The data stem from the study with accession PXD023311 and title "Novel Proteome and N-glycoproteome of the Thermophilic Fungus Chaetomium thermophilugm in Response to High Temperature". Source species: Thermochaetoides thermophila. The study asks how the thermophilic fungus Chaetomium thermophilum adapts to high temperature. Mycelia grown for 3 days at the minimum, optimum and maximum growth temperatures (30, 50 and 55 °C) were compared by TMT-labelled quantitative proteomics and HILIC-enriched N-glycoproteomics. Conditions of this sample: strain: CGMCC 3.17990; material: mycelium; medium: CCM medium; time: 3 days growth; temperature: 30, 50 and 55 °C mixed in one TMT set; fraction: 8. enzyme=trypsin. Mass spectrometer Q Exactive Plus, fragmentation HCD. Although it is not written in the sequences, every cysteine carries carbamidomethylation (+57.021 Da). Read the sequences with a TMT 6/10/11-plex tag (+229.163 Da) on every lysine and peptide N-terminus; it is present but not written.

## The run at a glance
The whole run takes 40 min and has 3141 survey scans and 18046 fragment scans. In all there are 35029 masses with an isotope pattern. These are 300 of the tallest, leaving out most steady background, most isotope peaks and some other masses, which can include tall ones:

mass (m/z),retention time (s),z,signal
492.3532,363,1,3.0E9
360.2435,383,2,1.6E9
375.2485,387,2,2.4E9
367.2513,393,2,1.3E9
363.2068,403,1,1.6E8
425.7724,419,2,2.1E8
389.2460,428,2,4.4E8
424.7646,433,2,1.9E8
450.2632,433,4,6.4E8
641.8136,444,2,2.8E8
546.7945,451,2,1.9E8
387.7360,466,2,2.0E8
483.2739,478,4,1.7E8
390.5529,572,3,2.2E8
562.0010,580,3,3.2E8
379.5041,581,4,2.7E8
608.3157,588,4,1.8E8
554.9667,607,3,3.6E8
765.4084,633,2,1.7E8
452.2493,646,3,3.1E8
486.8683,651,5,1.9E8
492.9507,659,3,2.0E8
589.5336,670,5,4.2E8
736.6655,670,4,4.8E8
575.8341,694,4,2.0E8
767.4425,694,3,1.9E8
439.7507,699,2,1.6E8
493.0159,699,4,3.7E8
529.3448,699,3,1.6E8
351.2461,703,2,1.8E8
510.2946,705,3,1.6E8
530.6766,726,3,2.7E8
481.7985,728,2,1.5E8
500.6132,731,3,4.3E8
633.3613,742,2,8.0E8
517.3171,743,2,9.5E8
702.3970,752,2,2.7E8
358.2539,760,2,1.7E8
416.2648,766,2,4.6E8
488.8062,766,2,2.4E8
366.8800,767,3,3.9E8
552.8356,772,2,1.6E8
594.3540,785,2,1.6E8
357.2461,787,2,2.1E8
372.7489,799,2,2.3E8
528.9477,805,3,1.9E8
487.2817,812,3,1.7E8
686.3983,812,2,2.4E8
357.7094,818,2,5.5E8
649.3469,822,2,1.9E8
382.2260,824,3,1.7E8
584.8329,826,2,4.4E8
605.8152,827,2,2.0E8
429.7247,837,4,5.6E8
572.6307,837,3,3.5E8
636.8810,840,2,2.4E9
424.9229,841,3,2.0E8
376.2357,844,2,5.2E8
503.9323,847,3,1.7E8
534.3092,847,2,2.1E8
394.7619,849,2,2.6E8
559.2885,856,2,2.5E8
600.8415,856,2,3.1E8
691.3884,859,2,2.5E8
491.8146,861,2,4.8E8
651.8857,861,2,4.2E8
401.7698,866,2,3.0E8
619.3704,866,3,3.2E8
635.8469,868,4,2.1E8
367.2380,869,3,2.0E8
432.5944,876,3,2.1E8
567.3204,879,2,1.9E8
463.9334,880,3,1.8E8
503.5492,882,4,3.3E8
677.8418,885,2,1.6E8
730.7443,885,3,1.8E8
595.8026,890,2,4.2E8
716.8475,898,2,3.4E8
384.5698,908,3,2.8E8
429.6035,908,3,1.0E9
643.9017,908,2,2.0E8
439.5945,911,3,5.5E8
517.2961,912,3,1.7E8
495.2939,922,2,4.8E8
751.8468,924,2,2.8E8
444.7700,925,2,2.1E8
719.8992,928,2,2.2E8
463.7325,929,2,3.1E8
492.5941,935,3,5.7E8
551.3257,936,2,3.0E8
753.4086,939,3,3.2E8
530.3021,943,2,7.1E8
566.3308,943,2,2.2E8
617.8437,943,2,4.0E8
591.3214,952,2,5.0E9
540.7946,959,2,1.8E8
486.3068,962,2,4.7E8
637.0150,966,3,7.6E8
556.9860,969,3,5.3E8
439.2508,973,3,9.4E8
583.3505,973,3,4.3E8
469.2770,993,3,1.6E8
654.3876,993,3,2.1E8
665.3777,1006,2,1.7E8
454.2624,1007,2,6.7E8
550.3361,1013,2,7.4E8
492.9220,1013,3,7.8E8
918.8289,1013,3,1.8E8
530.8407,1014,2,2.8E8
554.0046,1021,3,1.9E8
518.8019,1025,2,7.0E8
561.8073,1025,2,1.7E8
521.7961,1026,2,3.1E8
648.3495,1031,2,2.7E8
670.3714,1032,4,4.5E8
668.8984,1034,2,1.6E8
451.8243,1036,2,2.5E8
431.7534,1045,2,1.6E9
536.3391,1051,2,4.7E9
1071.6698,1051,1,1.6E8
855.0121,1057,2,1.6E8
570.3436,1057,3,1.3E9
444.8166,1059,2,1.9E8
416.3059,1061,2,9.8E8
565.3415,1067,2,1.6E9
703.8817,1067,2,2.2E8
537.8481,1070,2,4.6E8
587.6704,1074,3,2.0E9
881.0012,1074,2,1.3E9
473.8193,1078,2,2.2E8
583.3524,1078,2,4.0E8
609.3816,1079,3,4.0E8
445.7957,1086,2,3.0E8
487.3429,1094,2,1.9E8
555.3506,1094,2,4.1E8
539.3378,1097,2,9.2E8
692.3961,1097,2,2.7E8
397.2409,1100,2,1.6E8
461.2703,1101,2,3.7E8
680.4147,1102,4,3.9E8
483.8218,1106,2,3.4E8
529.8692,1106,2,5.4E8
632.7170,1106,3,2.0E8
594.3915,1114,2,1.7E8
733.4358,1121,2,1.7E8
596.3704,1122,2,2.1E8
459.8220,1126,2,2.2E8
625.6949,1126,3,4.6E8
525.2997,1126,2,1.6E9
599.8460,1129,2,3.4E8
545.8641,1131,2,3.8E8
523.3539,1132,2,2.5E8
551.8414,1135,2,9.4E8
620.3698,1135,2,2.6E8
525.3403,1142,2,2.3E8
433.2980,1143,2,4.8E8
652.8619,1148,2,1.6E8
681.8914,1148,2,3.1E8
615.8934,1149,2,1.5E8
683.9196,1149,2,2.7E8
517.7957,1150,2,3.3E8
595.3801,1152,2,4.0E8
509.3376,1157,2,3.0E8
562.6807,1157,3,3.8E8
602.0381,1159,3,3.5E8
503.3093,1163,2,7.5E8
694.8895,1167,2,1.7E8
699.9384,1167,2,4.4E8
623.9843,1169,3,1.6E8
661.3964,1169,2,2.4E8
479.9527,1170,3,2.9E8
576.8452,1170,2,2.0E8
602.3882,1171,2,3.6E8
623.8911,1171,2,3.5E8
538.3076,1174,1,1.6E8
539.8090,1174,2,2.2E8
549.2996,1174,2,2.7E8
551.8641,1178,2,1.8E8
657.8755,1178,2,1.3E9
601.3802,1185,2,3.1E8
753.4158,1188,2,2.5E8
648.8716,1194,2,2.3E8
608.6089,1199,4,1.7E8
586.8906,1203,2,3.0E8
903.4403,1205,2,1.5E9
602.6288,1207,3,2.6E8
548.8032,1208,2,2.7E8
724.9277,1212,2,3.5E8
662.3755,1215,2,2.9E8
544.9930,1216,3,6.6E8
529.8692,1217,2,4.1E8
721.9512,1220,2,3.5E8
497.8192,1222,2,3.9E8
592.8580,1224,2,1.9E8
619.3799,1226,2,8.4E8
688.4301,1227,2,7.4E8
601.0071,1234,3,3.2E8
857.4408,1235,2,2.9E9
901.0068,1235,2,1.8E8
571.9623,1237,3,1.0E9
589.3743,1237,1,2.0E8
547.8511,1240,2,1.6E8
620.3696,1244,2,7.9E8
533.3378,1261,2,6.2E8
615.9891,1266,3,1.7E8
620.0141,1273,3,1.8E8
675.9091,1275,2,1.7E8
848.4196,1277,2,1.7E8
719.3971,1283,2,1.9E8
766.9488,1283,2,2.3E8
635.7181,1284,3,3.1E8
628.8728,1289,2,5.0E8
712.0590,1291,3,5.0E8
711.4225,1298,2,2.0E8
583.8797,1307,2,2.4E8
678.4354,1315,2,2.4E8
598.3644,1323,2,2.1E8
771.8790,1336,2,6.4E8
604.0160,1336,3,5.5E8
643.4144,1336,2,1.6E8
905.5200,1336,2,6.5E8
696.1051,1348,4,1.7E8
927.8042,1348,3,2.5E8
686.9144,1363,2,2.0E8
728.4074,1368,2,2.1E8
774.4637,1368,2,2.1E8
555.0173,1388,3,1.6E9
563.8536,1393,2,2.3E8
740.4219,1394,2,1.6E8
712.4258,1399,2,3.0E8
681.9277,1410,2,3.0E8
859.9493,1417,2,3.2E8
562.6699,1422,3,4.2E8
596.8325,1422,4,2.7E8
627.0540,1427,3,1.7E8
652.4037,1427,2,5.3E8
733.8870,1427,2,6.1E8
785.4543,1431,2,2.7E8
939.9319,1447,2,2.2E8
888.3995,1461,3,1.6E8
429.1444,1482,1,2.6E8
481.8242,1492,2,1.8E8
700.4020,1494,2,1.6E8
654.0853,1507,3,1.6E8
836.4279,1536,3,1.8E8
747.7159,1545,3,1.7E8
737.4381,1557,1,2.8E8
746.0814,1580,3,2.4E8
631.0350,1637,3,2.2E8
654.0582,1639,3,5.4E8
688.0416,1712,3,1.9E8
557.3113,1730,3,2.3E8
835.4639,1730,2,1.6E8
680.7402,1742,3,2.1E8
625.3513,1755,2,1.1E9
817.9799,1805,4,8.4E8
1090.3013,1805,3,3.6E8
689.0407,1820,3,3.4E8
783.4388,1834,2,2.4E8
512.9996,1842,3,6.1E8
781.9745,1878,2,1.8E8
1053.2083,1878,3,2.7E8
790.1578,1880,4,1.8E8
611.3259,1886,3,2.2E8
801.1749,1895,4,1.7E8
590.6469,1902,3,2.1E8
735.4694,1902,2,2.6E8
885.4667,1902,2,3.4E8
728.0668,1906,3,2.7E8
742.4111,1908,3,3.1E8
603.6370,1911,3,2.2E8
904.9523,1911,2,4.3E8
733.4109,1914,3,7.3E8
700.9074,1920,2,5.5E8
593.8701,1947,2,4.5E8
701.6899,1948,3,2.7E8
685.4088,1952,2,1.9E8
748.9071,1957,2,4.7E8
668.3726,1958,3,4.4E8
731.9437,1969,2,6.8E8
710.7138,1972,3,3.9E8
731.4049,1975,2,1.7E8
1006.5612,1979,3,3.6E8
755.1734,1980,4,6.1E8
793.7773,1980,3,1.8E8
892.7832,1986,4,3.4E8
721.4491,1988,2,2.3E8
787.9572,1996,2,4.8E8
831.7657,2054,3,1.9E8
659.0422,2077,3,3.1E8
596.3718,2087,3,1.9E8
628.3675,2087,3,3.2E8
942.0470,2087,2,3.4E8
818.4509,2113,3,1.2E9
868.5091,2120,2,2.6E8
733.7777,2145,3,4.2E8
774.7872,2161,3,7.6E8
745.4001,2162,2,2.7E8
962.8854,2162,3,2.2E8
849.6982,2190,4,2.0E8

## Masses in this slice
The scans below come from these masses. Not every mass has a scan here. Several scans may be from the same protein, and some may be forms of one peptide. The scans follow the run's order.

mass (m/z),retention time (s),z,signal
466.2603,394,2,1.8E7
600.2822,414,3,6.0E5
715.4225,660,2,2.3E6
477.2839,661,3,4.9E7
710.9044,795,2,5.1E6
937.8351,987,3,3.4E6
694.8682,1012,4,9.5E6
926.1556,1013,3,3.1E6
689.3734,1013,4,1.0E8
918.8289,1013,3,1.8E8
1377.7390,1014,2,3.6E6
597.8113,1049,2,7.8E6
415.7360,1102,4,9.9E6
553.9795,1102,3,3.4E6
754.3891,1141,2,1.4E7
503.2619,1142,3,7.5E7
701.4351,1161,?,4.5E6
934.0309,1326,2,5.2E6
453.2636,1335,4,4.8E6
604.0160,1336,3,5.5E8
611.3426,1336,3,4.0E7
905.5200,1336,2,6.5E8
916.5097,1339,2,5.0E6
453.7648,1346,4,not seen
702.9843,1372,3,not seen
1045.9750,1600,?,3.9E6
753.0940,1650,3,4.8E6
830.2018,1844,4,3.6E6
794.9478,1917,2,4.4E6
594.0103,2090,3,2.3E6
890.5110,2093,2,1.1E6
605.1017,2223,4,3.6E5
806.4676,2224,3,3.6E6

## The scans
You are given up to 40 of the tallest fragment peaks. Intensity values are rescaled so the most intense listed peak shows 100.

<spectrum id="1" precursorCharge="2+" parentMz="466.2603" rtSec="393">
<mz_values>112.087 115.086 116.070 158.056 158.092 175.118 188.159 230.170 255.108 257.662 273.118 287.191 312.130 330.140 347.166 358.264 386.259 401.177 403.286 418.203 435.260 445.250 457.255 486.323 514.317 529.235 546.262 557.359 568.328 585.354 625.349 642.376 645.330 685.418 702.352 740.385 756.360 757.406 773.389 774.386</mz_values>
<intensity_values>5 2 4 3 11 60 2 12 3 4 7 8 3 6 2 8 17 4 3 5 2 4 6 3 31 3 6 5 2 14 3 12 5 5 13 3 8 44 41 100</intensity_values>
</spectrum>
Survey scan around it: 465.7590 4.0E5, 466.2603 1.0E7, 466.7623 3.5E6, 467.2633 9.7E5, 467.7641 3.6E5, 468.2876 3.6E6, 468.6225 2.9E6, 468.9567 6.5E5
Matched peaks:
175.118 → y1 +R
347.166 → y3 +GD
418.203 → y4 +A
546.262 → y5 +Q
645.330 → y6 +V
287.191 → b1 +G
386.259 → b2 +V
514.317 → b3 +Q
585.354 → b4 +A
642.376 → b5 +G
757.406 → b6 +D
158.092 → y1-NH3
273.118 → y2-NH3
330.140 → y3-NH3
401.177 → y4-NH3
529.235 → y5-NH3
568.328 → b4-NH3
625.349 → b5-NH3
358.264 → a2
486.323 → a3
557.359 → a4
457.255 → precursor-H2O++
112.087 → imm. R-NH3
230.170 → tag ion
Best hit: GVQAGDR (confidence 0.99)
Protein: Putative mitochondrial 10 kDa heat shock protein (CTHT_0031390, G0S4L1, Chaetomium thermophilum)

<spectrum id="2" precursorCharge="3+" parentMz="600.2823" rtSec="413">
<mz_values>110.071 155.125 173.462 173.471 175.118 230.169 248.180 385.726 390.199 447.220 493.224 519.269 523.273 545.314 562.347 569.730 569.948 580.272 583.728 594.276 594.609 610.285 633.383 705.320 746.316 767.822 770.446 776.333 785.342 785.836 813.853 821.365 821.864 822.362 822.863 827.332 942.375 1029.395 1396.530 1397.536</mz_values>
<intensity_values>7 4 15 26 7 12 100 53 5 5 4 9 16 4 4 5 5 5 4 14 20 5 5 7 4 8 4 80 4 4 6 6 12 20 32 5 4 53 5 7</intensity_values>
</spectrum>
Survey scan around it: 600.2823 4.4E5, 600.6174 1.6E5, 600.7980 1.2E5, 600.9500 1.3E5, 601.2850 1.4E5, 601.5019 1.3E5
Matched peaks: none
Best hit: no reliable match

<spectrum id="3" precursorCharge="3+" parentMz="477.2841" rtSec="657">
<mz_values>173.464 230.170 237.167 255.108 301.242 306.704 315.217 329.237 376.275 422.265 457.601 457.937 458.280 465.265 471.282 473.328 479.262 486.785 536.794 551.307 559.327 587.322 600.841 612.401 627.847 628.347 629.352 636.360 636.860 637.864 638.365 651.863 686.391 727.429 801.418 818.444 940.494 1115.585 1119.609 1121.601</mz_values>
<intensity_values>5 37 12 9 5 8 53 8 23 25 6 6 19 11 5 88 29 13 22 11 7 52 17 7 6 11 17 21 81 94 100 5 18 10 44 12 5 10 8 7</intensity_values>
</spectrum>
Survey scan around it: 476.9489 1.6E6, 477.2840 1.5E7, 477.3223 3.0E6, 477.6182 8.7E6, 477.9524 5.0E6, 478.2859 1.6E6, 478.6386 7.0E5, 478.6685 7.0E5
Matched peaks:
376.275 → y1 +K
473.328 → y2 +P
237.167 → y2++
315.217 → y3++ +R
422.265 → y5++ +VD
486.785 → y6++ +E
551.307 → y7++ +E
329.237 → b1 +V
458.280 → b2 +E
587.322 → b3 +E
686.391 → b4 +V
801.418 → b5 +D
479.262 → b6++ +R
612.401 → y3-NH3
306.704 → y3-NH3++
727.429 → y4-NH3
940.494 → b6-NH3
301.242 → a1
559.327 → a3
471.282 → precursor-H2O+++
230.170 → tag ion
Best hit: VEEVDRPK (confidence 0.99)
Protein: Large ribosomal subunit protein uL30m (CTHT_0015940, G0S245, Chaetomium thermophilum)

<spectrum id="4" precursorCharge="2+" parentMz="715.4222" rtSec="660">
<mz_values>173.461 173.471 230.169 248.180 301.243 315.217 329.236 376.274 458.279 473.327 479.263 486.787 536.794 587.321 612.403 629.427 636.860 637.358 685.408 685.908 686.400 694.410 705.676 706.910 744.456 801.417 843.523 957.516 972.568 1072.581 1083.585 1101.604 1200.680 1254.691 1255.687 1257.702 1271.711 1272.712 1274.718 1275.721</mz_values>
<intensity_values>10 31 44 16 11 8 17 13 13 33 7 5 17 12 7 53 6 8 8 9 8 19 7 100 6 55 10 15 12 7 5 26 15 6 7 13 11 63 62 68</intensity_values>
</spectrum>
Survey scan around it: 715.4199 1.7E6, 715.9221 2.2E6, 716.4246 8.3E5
Same neutral mass as scan 3, in a different charge state and at about the same time. Recurring here: that scan's b1, b2, b3, b5, b6++, y1, y2 and y6++.
Matched peaks:
376.274 → y1 +K
473.327 → y2 +P
629.427 → y3 +R
744.456 → y4 +D
843.523 → y5 +V
972.568 → y6 +E
486.787 → y6++
1101.604 → y7 +E
329.236 → b1 +V
458.279 → b2 +E
587.321 → b3 +E
801.417 → b5 +VD
957.516 → b6 +R
479.263 → b6++
612.403 → y3-NH3
1083.585 → y7-H2O
301.243 → a1
706.910 → precursor-NH3++
230.169 → tag ion
Best hit: VEEVDRPK (confidence 0.99)
Protein: Large ribosomal subunit protein uL30m (CTHT_0015940, G0S245, Chaetomium thermophilum)

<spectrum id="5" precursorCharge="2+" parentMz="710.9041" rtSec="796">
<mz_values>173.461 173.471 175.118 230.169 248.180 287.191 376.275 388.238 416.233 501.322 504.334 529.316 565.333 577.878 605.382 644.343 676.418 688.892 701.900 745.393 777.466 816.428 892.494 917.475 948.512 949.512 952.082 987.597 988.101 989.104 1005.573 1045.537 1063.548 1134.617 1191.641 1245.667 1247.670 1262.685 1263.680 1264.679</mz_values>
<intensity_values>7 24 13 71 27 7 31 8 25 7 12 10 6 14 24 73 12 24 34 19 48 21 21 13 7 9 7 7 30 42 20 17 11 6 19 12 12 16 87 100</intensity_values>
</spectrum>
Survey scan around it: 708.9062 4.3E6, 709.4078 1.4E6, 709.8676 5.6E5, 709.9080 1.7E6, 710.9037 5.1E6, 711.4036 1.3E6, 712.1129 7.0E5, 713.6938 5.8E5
Matched peaks:
376.275 → y1 +K
504.334 → y2 +Q
605.382 → y3 +T
676.418 → y4 +A
777.466 → y5 +T
892.494 → y6 +D
1005.573 → y7 +L
1134.617 → y8 +E
287.191 → b1 +G
416.233 → b2 +E
529.316 → b3 +L
644.343 → b4 +D
745.393 → b5 +T
816.428 → b6 +A
917.475 → b7 +T
1045.537 → b8 +Q
388.238 → a2
501.322 → a3
701.900 → precursor-H2O++
230.169 → tag ion
Best hit: GELDTATQK (confidence 0.99)
Protein: Calponin-homology (CH) domain-containing protein (CTHT_0005040, G0RY14, Chaetomium thermophilum)

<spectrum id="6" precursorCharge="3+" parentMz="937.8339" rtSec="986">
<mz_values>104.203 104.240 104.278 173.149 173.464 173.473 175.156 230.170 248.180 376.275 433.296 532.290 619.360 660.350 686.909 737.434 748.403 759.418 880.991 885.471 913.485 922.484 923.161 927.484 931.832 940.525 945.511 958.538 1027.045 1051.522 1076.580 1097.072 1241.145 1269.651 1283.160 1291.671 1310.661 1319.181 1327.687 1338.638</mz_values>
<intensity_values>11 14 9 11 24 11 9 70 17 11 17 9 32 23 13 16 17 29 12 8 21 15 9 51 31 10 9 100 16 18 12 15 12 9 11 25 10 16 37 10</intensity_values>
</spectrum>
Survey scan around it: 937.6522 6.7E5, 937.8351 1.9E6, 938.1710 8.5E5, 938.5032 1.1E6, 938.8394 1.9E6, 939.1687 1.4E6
Matched peaks: none
Best hit: no reliable match

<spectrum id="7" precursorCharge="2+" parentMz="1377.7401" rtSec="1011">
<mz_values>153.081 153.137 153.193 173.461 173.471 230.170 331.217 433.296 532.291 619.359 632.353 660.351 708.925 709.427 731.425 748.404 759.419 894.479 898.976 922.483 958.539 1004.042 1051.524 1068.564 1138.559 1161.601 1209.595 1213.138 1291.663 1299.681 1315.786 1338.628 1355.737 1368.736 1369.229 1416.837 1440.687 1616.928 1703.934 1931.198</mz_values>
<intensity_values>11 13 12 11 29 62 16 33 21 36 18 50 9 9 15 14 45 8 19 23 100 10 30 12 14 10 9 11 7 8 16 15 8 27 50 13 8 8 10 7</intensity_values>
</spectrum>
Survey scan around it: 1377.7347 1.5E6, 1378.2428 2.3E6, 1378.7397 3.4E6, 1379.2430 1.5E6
Matched peaks:
433.296 → y2 +GK
619.359 → y4 +GE
748.404 → y5 +E
958.539 → y7 +PL
1315.786 → y8 +K
1416.837 → y9 +T
708.925 → y9++
1616.928 → y11 +AE
331.217 → b1 +T
532.291 → b3 +SN
660.351 → b4 +Q
759.419 → b5 +V
922.483 → b6 +Y
1051.524 → b7 +E
1138.559 → b8 +S
1209.595 → b9 +A
1338.628 → b10 +E
898.976 → b12++ +TK
1004.042 → b14++ +PL
1068.564 → b15++ +E
1161.601 → b17++ +GE
632.353 → a4
731.425 → a5
1368.736 → precursor-H2O++
1369.229 → precursor-NH3++
230.170 → tag ion
709.427 → y9++ isotope
Best hit: TSNQVYESAETKPLEGEGK (confidence 0.99)
Protein: ATP synthase subunit gamma (CTHT_0057740, G0SCM3, Chaetomium thermophilum)

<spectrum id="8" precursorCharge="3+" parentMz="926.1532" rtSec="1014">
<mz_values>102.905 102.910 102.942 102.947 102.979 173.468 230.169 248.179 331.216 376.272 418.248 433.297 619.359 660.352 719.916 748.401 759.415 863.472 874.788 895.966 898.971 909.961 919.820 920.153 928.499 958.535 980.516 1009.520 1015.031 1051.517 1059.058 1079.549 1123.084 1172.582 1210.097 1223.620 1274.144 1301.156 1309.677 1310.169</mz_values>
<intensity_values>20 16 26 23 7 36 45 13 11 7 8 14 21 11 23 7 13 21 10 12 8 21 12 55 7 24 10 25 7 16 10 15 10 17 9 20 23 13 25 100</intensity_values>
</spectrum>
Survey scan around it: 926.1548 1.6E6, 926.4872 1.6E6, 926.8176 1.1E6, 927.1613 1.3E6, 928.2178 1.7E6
Against scan 7, this peptide measures about 21.97 Da heavier. The peaks in common include that scan's b1, b4, b5, b7, y2, y4, y5 and y7. Moved by the same mass, divided by the ion's charge: scan 7's b12++ to 909.961, b14++ to 1015.031, b15++ to 1079.549, b17++ to 1172.582.
Matched peaks:
376.272 → y1 +K
433.297 → y2 +G
619.359 → y4 +GE
748.401 → y5 +E
958.535 → y7 +PL
863.472 → y12++
1009.520 → y14++ +YE
1059.058 → y15++ +V
1123.084 → y16++ +Q
1223.620 → y18++ +SN
331.216 → b1 +T
418.248 → b2 +S
660.352 → b4 +NQ
759.415 → b5 +V
1051.517 → b7 +YE
909.961 → b12++
1015.031 → b14++ +PL
1079.549 → b15++ +E
1172.582 → b17++ +GE
920.153 → precursor-H2O+++
230.169 → tag ion
Best hit: TSNQVYESAETKPLEGEGK plus a sodium ion in place of a proton (+21.982 Da), site not determined (confidence 0.90)
Protein: ATP synthase subunit gamma (CTHT_0057740, G0SCM3, Chaetomium thermophilum)

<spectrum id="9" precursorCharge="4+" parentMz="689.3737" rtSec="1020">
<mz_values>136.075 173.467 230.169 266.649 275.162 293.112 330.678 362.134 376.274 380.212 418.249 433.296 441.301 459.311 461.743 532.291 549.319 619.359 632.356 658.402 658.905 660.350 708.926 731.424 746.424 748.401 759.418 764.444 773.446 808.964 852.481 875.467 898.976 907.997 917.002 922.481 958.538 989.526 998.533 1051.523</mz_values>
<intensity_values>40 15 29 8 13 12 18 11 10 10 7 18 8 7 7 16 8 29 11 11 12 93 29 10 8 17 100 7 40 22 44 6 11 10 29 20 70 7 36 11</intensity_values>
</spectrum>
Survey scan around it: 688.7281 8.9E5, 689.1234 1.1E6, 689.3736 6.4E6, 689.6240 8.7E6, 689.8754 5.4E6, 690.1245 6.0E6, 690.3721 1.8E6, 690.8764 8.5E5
Same neutral mass as scan 7, in a different charge state and at about the same time. Shared peaks include that scan's b6, b7, b12++, y2, y4, y5, y7 and y9++.
Matched peaks:
376.274 → y1 +K
433.296 → y2 +G
619.359 → y4 +GE
748.401 → y5 +E
958.538 → y7 +PL
658.402 → y8++ +K
708.926 → y9++ +T
773.446 → y10++ +E
808.964 → y11++ +A
852.481 → y12++ +S
917.002 → y13++ +E
998.533 → y14++ +Y
418.249 → b2 +TS
532.291 → b3 +N
660.350 → b4 +Q
759.418 → b5 +V
922.481 → b6 +Y
1051.523 → b7 +E
898.976 → b12++
764.444 → y10-H2O++
907.997 → y13-H2O++
989.526 → y14-H2O++
632.356 → a4
731.424 → a5
293.112 → internal YE
441.301 → internal TK-H2O
459.311 → internal TK
136.075 → imm. Y
230.169 → tag ion
658.905 → y8++ isotope
Best hit: TSNQVYESAETKPLEGEGK (confidence 0.99)
Protein: ATP synthase subunit gamma (CTHT_0057740, G0SCM3, Chaetomium thermophilum)

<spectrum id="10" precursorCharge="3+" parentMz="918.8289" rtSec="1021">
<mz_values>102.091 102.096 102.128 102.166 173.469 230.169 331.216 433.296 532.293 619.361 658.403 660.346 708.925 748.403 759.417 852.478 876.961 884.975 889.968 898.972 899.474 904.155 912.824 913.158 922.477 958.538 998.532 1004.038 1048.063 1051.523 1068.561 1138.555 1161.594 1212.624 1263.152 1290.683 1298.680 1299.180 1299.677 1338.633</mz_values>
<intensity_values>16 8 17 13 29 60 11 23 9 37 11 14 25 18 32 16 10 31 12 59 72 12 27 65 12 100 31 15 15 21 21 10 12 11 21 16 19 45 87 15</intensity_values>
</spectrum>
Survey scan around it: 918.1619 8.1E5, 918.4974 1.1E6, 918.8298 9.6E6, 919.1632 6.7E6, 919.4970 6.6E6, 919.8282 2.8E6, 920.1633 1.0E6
Same neutral mass as scan 7, at another charge and at about the same time. The peaks in common include scan 7's b14++, b15++, b17++, y2, y4, y5, y7 and y9++.
Matched peaks:
433.296 → y2 +GK
619.361 → y4 +GE
748.403 → y5 +E
958.538 → y7 +PL
658.403 → y8++ +K
708.925 → y9++ +T
852.478 → y12++ +SAE
998.532 → y14++ +YE
1048.063 → y15++ +V
1212.624 → y18++ +SNQ
331.216 → b1 +T
532.293 → b3 +SN
660.346 → b4 +Q
759.417 → b5 +V
922.477 → b6 +Y
1051.523 → b7 +E
1138.555 → b8 +S
1338.633 → b10 +AE
898.972 → b12++ +TK
1004.038 → b14++ +PL
1068.561 → b15++ +E
1161.594 → b17++ +GE
889.968 → b12-H2O++
912.824 → precursor-H2O+++
913.158 → precursor-NH3+++
230.169 → tag ion
899.474 → b12++ isotope
Best hit: TSNQVYESAETKPLEGEGK (confidence 0.99)
Protein: ATP synthase subunit gamma (CTHT_0057740, G0SCM3, Chaetomium thermophilum)

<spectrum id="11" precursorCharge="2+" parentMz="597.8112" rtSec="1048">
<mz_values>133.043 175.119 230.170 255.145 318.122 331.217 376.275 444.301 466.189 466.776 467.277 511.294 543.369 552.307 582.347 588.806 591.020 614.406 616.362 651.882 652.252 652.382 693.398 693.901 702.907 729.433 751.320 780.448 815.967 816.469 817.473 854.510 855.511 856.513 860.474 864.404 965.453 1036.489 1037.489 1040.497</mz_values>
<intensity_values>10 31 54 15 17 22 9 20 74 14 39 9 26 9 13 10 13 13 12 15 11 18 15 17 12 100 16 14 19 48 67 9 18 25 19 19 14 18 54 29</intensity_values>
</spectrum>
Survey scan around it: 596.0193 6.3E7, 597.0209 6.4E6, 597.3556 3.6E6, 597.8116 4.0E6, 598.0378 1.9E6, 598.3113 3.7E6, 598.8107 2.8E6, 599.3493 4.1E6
Matched peaks:
175.119 → y1 +R
466.189 → y3 +MC
652.252 → y5 +AD
751.320 → y6 +V
864.404 → y7 +L
331.217 → b1 +T
444.301 → b2 +L
543.369 → b3 +V
614.406 → b4 +A
729.433 → b5 +D
860.474 → b6 +M
318.122 → y2-NH3
588.806 → precursor-H2O++
133.043 → imm. C(cam)
230.170 → tag ion
Best hit: TLVADMCR (confidence 0.99)
Protein: Methylenetetrahydrofolate reductase-like protein (CTHT_0033700, G0S5U9, Chaetomium thermophilum)

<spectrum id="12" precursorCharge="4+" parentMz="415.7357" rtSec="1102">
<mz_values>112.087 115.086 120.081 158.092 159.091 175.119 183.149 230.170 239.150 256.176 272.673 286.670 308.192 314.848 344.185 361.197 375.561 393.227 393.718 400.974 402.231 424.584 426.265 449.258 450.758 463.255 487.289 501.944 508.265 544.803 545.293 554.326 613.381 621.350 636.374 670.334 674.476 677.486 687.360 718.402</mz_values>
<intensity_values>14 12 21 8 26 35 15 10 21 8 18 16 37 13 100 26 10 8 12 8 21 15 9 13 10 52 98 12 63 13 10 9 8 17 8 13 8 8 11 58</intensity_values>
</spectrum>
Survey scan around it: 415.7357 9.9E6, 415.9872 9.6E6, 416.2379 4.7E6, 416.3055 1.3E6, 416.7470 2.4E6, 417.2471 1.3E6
Matched peaks:
175.119 → y1 +R
361.197 → y2 +W
508.265 → y3 +F
621.350 → y4 +I
718.402 → y5 +P
487.289 → y7++ +VR
544.803 → y8++ +D
286.670 → b3++ +RGE
687.360 → b4 +D
344.185 → b4++
393.718 → b5++ +V
314.848 → b6+++ +R
158.092 → y1-NH3
426.265 → b2-NH3
554.326 → b3-H2O
670.334 → b4-NH3
463.255 → b6-NH3++
256.176 → internal VR
112.087 → imm. R-NH3
120.081 → imm. F
159.091 → imm. W
230.170 → tag ion
Best hit: RGEDVRPIFWR (confidence 0.99)
Protein: Methylenetetrahydrofolate reductase-like protein (CTHT_0033700, G0S5U9, Chaetomium thermophilum)

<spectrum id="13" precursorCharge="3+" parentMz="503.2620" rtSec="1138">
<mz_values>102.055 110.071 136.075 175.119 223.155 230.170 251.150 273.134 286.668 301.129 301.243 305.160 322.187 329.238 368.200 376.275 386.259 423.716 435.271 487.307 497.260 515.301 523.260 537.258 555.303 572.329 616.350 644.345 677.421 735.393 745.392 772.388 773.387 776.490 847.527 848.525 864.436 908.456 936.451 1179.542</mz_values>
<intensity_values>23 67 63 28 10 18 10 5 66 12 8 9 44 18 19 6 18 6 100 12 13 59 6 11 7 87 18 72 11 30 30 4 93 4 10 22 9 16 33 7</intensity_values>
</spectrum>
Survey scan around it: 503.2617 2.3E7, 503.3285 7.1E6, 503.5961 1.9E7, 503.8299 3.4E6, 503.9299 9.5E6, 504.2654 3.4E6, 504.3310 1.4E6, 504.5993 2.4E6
Matched peaks:
175.119 → y1 +R
322.187 → y2 +F
435.271 → y3 +I
572.329 → y4 +H
286.668 → y4++
735.393 → y5 +Y
368.200 → y5++
864.436 → y6 +E
1179.542 → y9 +GEE
329.238 → b1 +V
386.259 → b2 +G
515.301 → b3 +E
644.345 → b4 +E
773.387 → b5 +E
936.451 → b6 +Y
537.258 → b7++ +H
305.160 → y2-NH3
555.303 → y4-NH3
423.716 → y6-H2O++
301.243 → a1
487.307 → a3
616.350 → a4
745.392 → a5
908.456 → a6
497.260 → precursor-H2O+++
223.155 → internal HI-CO
251.150 → internal HI
273.134 → internal YH-CO
301.129 → internal YH
102.055 → imm. E
110.071 → imm. H
136.075 → imm. Y
230.170 → tag ion
Best hit: VGEEEYHIFR (confidence 0.99)
Protein: Putative mitochondrial 10 kDa heat shock protein (CTHT_0031390, G0S4L1, Chaetomium thermophilum)

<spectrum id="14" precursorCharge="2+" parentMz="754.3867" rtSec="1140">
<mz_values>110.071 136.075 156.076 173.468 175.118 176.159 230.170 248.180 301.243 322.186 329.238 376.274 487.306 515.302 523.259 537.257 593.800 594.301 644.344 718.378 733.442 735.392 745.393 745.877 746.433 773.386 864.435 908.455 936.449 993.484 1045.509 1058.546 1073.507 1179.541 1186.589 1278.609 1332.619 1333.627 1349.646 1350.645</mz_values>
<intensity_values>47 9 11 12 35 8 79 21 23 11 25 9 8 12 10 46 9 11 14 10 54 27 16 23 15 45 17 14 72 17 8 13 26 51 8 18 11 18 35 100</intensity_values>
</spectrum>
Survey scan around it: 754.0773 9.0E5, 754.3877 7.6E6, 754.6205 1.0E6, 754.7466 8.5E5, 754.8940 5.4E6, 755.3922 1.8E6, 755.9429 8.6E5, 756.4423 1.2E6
The same neutral mass as scan 13, at another charge and at about the same time. Recurring here: scan 13's b5, b6, b7++, y1, y2, y5, y6 and y9.
Matched peaks:
175.118 → y1 +R
322.186 → y2 +F
735.392 → y5 +YHI
864.435 → y6 +E
993.484 → y7 +E
1179.541 → y9 +GE
329.238 → b1 +V
515.302 → b3 +GE
644.344 → b4 +E
773.386 → b5 +E
936.449 → b6 +Y
1073.507 → b7 +H
537.257 → b7++
1186.589 → b8 +I
593.800 → b8++
301.243 → a1
487.306 → a3
745.393 → a5
908.455 → a6
1045.509 → a7
745.877 → precursor-NH3++
110.071 → imm. H
136.075 → imm. Y
230.170 → tag ion
594.301 → b8++ isotope
Best hit: VGEEEYHIFR (confidence 0.99)
Protein: Putative mitochondrial 10 kDa heat shock protein (CTHT_0031390, G0S4L1, Chaetomium thermophilum)

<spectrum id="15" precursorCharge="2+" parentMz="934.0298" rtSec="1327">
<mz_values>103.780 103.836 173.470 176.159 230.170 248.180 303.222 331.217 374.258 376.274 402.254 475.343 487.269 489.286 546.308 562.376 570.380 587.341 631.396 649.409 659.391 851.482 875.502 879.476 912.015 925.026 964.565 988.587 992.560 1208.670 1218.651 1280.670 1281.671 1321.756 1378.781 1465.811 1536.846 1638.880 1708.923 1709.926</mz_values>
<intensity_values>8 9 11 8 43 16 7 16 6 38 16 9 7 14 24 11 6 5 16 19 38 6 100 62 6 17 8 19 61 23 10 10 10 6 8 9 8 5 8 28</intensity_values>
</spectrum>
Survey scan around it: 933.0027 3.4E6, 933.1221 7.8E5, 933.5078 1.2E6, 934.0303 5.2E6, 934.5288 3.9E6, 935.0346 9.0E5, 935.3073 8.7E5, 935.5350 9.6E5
Matched peaks: none
Best hit: unknown

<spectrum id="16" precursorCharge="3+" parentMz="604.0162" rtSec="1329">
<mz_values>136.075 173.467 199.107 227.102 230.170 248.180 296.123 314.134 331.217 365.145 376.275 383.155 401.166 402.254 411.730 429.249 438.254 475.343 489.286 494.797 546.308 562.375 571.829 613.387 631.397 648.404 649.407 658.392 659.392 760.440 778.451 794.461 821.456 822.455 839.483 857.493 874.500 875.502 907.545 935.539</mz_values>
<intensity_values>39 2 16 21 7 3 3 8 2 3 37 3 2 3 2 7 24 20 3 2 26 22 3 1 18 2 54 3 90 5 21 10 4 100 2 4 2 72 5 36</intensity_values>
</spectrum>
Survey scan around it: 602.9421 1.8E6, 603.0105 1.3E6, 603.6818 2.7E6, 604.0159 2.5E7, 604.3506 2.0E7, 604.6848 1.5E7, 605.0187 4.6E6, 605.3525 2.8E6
Matched peaks:
376.275 → y1 +K
475.343 → y2 +V
562.375 → y3 +S
649.407 → y4 +S
778.451 → y5 +E
875.502 → y6 +P
438.254 → y6++
494.797 → y7++ +L
331.217 → b1 +T
402.254 → b2 +A
489.286 → b3 +S
546.308 → b4 +G
659.392 → b5 +I
822.455 → b6 +Y
935.539 → b7 +L
631.397 → y4-H2O
760.440 → y5-H2O
857.493 → y6-H2O
429.249 → y6-H2O++
794.461 → a6
907.545 → a7
199.107 → internal PE-CO
227.102 → internal PE
296.123 → internal PES-H2O
314.134 → internal PES
401.166 → internal PESS
136.075 → imm. Y
230.170 → tag ion
Best hit: TASGIYLPESSVK (confidence 0.99)
Protein: Putative mitochondrial 10 kDa heat shock protein (CTHT_0031390, G0S4L1, Chaetomium thermophilum)

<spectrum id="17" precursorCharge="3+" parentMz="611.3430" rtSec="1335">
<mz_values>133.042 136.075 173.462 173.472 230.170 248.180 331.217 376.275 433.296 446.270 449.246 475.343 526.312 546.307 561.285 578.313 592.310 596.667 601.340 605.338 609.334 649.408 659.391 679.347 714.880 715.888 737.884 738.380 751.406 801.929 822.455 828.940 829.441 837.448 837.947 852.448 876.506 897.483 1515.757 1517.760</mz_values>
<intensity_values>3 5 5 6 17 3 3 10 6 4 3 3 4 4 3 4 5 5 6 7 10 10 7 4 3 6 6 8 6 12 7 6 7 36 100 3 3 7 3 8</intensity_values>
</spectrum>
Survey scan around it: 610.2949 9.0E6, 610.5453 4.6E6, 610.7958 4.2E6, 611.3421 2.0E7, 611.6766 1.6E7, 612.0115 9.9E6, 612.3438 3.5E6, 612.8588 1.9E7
Against scan 16, this peptide measures about 21.98 Da heavier. Recurring here: that scan's b1, b4, b5, b6, y1, y2 and y4. Moved by the same mass, divided by the ion's charge: scan 16's y6 to 897.483, y6++ to 449.246.
Matched peaks:
376.275 → y1 +K
475.343 → y2 +V
649.408 → y4 +SS
897.483 → y6 +PE[+21.9819]
449.246 → y6++
715.888 → y11++
751.406 → y12++ +A
331.217 → b1 +T
546.307 → b4 +ASG
659.391 → b5 +I
822.455 → b6 +Y
578.313 → y8-H2O++
605.338 → precursor-H2O+++
136.075 → imm. Y
230.170 → tag ion
Best hit: TASGIYLPESSVK + a sodium ion in place of a proton (+21.982 Da) (site open) (confidence 0.90)
Protein: Putative mitochondrial 10 kDa heat shock protein (CTHT_0031390, G0S4L1, Chaetomium thermophilum)

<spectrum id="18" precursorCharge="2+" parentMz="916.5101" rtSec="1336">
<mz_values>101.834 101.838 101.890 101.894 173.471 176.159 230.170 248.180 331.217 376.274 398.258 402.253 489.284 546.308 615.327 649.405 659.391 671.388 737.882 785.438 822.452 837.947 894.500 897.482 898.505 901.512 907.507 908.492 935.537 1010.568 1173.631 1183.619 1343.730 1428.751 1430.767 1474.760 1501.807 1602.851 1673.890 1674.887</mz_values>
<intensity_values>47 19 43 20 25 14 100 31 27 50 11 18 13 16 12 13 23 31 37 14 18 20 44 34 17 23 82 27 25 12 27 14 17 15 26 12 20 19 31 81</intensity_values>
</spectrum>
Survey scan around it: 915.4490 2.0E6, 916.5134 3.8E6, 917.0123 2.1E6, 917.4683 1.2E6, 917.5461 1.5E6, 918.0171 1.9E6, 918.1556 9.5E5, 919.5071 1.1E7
The same neutral mass as scan 17, at another charge and at about the same time. Recurring here: scan 17's b1, b4, b5, b6, y1, y4 and y6.
Matched peaks:
376.274 → y1 +K
649.405 → y4 +SSV
897.482 → y6 +PE[+21.9819]
1010.568 → y7 +L
1173.631 → y8 +Y
1343.730 → y10 +GI
1430.767 → y11 +S
1501.807 → y12 +A
331.217 → b1 +T
402.253 → b2 +A
489.284 → b3 +S
546.308 → b4 +G
659.391 → b5 +I
822.452 → b6 +Y
935.537 → b7 +L
1183.619 → b9 +PE[+21.9819]
907.507 → precursor-H2O++
230.170 → tag ion
Best hit: TASGIYLPESSVK, carrying a sodium ion in place of a proton (+21.982 Da) at an undetermined site (confidence 0.90)
Protein: Putative mitochondrial 10 kDa heat shock protein (CTHT_0031390, G0S4L1, Chaetomium thermophilum)

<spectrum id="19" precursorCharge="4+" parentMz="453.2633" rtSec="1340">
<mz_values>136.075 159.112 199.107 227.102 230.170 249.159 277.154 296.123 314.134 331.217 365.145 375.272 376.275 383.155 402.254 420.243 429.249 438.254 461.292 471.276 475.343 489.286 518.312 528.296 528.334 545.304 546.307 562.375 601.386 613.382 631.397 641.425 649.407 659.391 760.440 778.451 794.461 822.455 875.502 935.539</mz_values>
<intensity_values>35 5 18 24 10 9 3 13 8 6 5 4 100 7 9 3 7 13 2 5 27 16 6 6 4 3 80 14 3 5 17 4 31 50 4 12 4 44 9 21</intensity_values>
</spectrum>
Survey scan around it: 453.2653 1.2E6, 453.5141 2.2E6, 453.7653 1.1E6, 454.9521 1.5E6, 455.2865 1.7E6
The same neutral mass as scan 16, at another charge and at about the same time. Recurring here: scan 16's b7, y1, y2, y3, y4, y5, y6 and y6++.
Matched peaks:
376.275 → y1 +K
475.343 → y2 +V
562.375 → y3 +S
649.407 → y4 +S
778.451 → y5 +E
875.502 → y6 +P
438.254 → y6++
331.217 → b1 +T
402.254 → b2 +A
489.286 → b3 +S
546.307 → b4 +G
659.391 → b5 +I
822.455 → b6 +Y
935.539 → b7 +L
631.397 → y4-H2O
760.440 → y5-H2O
429.249 → y6-H2O++
471.276 → b3-H2O
528.296 → b4-H2O
461.292 → a3
518.312 → a4
794.461 → a6
199.107 → internal PE-CO
227.102 → internal PE
249.159 → internal IY-CO
277.154 → internal IY
296.123 → internal PES-H2O
314.134 → internal PES
136.075 → imm. Y
230.170 → tag ion
Best hit: TASGIYLPESSVK (confidence 0.99)
Protein: Putative mitochondrial 10 kDa heat shock protein (CTHT_0031390, G0S4L1, Chaetomium thermophilum)

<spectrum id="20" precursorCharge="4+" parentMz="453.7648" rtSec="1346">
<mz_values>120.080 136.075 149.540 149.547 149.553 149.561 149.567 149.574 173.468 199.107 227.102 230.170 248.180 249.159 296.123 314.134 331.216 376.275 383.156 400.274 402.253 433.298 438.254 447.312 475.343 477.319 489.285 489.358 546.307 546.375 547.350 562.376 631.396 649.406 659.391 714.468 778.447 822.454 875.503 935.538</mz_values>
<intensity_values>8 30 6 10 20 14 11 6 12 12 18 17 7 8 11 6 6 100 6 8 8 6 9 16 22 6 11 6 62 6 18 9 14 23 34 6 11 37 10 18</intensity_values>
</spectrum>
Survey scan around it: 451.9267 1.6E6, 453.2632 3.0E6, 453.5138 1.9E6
Matched peaks:
376.275 → y1 +K
475.343 → y2 +V
562.376 → y3 +S
649.406 → y4 +S
778.447 → y5 +E
875.503 → y6 +P
438.254 → y6++
331.216 → b1 +T
402.253 → b2 +A
489.285 → b3 +S
546.307 → b4 +G
659.391 → b5 +I
822.454 → b6 +Y
935.538 → b7 +L
631.396 → y4-H2O
199.107 → internal PE-CO
227.102 → internal PE
296.123 → internal PES-H2O
314.134 → internal PES
136.075 → imm. Y
230.170 → tag ion
Best hit: TASGIYLPESSVK via the M+2 peak (confidence 0.99)
Protein: Putative mitochondrial 10 kDa heat shock protein (CTHT_0031390, G0S4L1, Chaetomium thermophilum)

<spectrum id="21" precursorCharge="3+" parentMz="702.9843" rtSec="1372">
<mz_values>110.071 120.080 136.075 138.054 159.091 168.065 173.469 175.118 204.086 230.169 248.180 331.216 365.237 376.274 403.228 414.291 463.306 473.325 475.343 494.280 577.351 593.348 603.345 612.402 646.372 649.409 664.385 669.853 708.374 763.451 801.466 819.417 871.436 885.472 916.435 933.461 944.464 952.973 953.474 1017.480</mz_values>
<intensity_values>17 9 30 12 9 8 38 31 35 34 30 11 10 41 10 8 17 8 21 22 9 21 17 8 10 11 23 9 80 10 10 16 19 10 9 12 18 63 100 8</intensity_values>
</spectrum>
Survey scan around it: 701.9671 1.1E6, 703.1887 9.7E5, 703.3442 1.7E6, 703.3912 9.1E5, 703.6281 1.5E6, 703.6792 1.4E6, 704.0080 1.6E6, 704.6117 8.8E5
Matched peaks: none
Best hit: unknown

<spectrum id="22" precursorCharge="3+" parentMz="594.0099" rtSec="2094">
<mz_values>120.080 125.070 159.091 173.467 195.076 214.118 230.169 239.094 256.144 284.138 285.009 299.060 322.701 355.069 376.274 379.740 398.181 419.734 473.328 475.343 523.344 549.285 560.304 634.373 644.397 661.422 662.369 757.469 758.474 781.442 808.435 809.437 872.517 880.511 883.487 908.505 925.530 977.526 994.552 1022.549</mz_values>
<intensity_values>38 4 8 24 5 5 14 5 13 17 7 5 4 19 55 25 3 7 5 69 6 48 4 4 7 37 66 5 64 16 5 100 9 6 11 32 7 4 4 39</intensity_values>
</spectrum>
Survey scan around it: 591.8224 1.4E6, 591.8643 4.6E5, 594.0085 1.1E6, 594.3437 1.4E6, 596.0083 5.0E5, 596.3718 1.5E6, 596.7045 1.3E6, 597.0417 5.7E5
Matched peaks:
376.274 → y1 +K
475.343 → y2 +V
661.422 → y3 +W
758.474 → y4 +P
379.740 → y4++
872.517 → y5 +N
549.285 → b3 +FGD
662.369 → b4 +I
809.437 → b5 +F
908.505 → b6 +V
1022.549 → b7 +N
644.397 → y3-NH3
322.701 → y3-NH3++
634.373 → a4
781.442 → a5
880.511 → a6
994.552 → a7
214.118 → internal VN
256.144 → internal PW-CO
284.138 → internal PW
398.181 → internal NPW
120.080 → imm. F
159.091 → imm. W
230.169 → tag ion
Best hit: FGDIFVNPWVK (confidence 0.99)
Protein: Calcineurin-like phosphoesterase domain-containing protein (CTHT_0057430, G0SCJ2, Chaetomium thermophilum)

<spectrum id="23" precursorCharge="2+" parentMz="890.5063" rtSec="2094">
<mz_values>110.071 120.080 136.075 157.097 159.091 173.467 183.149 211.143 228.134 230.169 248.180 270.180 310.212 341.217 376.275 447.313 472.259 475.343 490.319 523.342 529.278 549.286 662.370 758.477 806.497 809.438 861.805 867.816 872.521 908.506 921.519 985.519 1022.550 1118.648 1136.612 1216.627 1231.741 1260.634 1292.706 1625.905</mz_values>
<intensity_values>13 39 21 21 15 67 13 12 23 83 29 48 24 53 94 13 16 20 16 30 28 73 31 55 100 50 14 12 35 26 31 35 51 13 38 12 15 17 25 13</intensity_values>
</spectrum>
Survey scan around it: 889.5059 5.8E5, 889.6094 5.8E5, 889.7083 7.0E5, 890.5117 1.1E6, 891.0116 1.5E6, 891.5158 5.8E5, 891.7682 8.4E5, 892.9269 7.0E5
The same neutral mass as scan 22, in a different charge state and at about the same time. The peaks in common include that scan's b4, b5, b6, b7, y1, y2, y4 and y5.
Matched peaks:
376.275 → y1 +K
475.343 → y2 +V
758.477 → y4 +PW
872.521 → y5 +N
1118.648 → y7 +FV
1231.741 → y8 +I
549.286 → b3 +FGD
662.370 → b4 +I
809.438 → b5 +F
908.506 → b6 +V
1022.550 → b7 +N
120.080 → imm. F
159.091 → imm. W
230.169 → tag ion
Best hit: FGDIFVNPWVK (confidence 0.90)
Protein: Calcineurin-like phosphoesterase domain-containing protein (CTHT_0057430, G0SCJ2, Chaetomium thermophilum)

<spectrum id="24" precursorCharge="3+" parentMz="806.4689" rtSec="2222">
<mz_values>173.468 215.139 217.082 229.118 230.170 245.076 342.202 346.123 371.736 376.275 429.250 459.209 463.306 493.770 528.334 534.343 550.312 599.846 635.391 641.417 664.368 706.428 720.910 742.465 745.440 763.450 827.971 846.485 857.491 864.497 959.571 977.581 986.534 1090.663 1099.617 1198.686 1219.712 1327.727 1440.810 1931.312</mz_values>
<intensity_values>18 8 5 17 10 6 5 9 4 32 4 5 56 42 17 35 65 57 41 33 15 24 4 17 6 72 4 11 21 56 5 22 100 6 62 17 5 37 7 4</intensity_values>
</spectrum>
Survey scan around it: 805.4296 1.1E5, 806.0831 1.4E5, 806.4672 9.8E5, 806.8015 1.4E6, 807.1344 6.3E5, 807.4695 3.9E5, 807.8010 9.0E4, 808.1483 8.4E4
Matched peaks:
376.275 → y1 +K
463.306 → y2 +S
534.343 → y3 +A
635.391 → y4 +T
706.428 → y5 +A
763.450 → y6 +G
864.497 → y7 +T
977.581 → y8 +I
1090.663 → y9 +I
1219.712 → y10 +E
528.334 → b3 +QAV
641.417 → b4 +I
742.465 → b5 +T
857.491 → b6 +N[+0.9840]
986.534 → b7 +E
1099.617 → b8 +L
1198.686 → b9 +V
1327.727 → b10 +E
1440.810 → b11 +I
745.440 → y6-H2O
846.485 → y7-H2O
959.571 → y8-H2O
215.139 → internal IT
217.082 → internal TN[+0.9840]
229.118 → internal VE
245.076 → internal N[+0.9840]E
342.202 → internal ELV
346.123 → internal TN[+0.9840]E
459.209 → internal ITN[+0.9840]E
230.170 → tag ion
Best hit: QAVITN[+0.9840]ELVEIITGATASK (confidence 0.99)
Protein: ATP synthase subunit gamma (CTHT_0057740, G0SCM3, Chaetomium thermophilum)

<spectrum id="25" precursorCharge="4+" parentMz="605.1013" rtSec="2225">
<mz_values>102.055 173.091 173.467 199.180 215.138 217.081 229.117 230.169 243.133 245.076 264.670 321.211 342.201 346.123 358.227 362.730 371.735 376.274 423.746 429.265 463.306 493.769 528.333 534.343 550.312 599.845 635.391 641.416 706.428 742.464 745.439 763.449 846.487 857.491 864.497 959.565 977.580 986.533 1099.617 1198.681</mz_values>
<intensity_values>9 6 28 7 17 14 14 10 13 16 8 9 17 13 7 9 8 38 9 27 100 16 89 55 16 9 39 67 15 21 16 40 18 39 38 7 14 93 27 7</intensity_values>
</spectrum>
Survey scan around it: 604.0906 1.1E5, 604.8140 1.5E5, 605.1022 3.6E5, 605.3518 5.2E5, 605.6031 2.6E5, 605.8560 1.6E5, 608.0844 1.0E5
The same neutral mass as scan 24, in a different charge state and at about the same time. Shared peaks include scan 24's y1, y2, y3, y4, y5, y6, y7 and y8.
Matched peaks:
376.274 → y1 +K
463.306 → y2 +S
534.343 → y3 +A
635.391 → y4 +T
706.428 → y5 +A
763.449 → y6 +G
864.497 → y7 +T
977.580 → y8 +I
358.227 → b1 +Q
429.265 → b2 +A
528.333 → b3 +V
641.416 → b4 +I
742.464 → b5 +T
857.491 → b6 +N[+0.9840]
986.533 → b7 +E
1099.617 → b8 +L
1198.681 → b9 +V
745.439 → y6-H2O
846.487 → y7-H2O
423.746 → y7-H2O++
959.565 → y8-H2O
173.091 → internal AT
215.138 → internal IT
217.081 → internal TN[+0.9840]
229.117 → internal VE
243.133 → internal EL
245.076 → internal N[+0.9840]E
342.201 → internal ELV
346.123 → internal TN[+0.9840]E
102.055 → imm. E
230.169 → tag ion
Best hit: QAVITN[+0.9840]ELVEIITGATASK (confidence 0.99)
Protein: ATP synthase subunit gamma (CTHT_0057740, G0SCM3, Chaetomium thermophilum)

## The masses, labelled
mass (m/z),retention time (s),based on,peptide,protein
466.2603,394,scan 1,GVQAGDR,Putative mitochondrial 10 kDa heat shock protein (G0S4L1)
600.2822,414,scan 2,unassigned,-
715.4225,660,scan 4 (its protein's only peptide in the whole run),VEEVDRPK,Large ribosomal subunit protein uL30m (G0S245) (rests on one peptide)
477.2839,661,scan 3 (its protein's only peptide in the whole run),VEEVDRPK,Large ribosomal subunit protein uL30m (G0S245) (rests on one peptide)
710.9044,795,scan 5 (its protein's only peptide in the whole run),GELDTATQK,Calponin-homology (CH) domain-containing protein (G0RY14) (rests on one peptide)
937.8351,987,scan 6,unassigned,-
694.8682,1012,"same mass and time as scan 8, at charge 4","TSNQVYESAETKPLEGEGK plus a sodium ion in place of a proton (+21.982 Da), site not determined",ATP synthase subunit gamma (G0SCM3)
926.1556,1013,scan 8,"TSNQVYESAETKPLEGEGK plus a sodium ion in place of a proton (+21.982 Da), site not determined",ATP synthase subunit gamma (G0SCM3)
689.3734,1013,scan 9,TSNQVYESAETKPLEGEGK,ATP synthase subunit gamma (G0SCM3)
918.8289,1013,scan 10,TSNQVYESAETKPLEGEGK,ATP synthase subunit gamma (G0SCM3)
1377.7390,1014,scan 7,TSNQVYESAETKPLEGEGK,ATP synthase subunit gamma (G0SCM3)
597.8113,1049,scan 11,TLVADMCR,Methylenetetrahydrofolate reductase-like protein (G0S5U9)
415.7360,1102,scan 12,RGEDVRPIFWR,Methylenetetrahydrofolate reductase-like protein (G0S5U9)
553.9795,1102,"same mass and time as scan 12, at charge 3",RGEDVRPIFWR,Methylenetetrahydrofolate reductase-like protein (G0S5U9)
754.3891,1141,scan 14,VGEEEYHIFR,Putative mitochondrial 10 kDa heat shock protein (G0S4L1)
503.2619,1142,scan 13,VGEEEYHIFR,Putative mitochondrial 10 kDa heat shock protein (G0S4L1)
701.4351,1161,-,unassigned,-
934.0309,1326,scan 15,unassigned,-
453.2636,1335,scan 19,TASGIYLPESSVK,Putative mitochondrial 10 kDa heat shock protein (G0S4L1)
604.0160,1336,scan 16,TASGIYLPESSVK,Putative mitochondrial 10 kDa heat shock protein (G0S4L1)
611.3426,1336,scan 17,"TASGIYLPESSVK, carrying a sodium ion in place of a proton (+21.982 Da) at an undetermined site",Putative mitochondrial 10 kDa heat shock protein (G0S4L1)
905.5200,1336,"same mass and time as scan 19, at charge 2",TASGIYLPESSVK,Putative mitochondrial 10 kDa heat shock protein (G0S4L1)
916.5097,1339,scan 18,"TASGIYLPESSVK plus a sodium ion in place of a proton (+21.982 Da), site not determined",Putative mitochondrial 10 kDa heat shock protein (G0S4L1)
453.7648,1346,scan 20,TASGIYLPESSVK via the M+2 peak,Putative mitochondrial 10 kDa heat shock protein (G0S4L1)
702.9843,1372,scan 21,unassigned,-
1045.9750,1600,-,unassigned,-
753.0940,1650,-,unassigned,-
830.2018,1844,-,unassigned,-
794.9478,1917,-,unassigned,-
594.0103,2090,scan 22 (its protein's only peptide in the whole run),FGDIFVNPWVK,Calcineurin-like phosphoesterase domain-containing protein (G0SCJ2) (rests on one peptide)
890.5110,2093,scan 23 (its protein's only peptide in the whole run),FGDIFVNPWVK,Calcineurin-like phosphoesterase domain-containing protein (G0SCJ2) (rests on one peptide)
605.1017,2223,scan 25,QAVITN[+0.9840]ELVEIITGATASK,ATP synthase subunit gamma (G0SCM3)
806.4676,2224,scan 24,QAVITN[+0.9840]ELVEIITGATASK,ATP synthase subunit gamma (G0SCM3)

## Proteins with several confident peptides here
- Scans 1, 13, 14, 16, 17, 18, 19 and 20: 3 peptides of Putative mitochondrial 10 kDa heat shock protein (CTHT_0031390, G0S4L1, Chaetomium thermophilum). These scans cover residues 30-42, 67-73 and 86-95 of its 105 residues.
- Scans 7, 8, 9, 10, 24 and 25: 2 peptides of ATP synthase subunit gamma (CTHT_0057740, G0SCM3, Chaetomium thermophilum). These scans cover residues 74-92 and 278-296 of its 298 residues.
- Scans 11 and 12: 2 peptides of Methylenetetrahydrofolate reductase-like protein (CTHT_0033700, G0S5U9, Chaetomium thermophilum). These scans cover residues 256-263 and 316-326 of its 614 residues.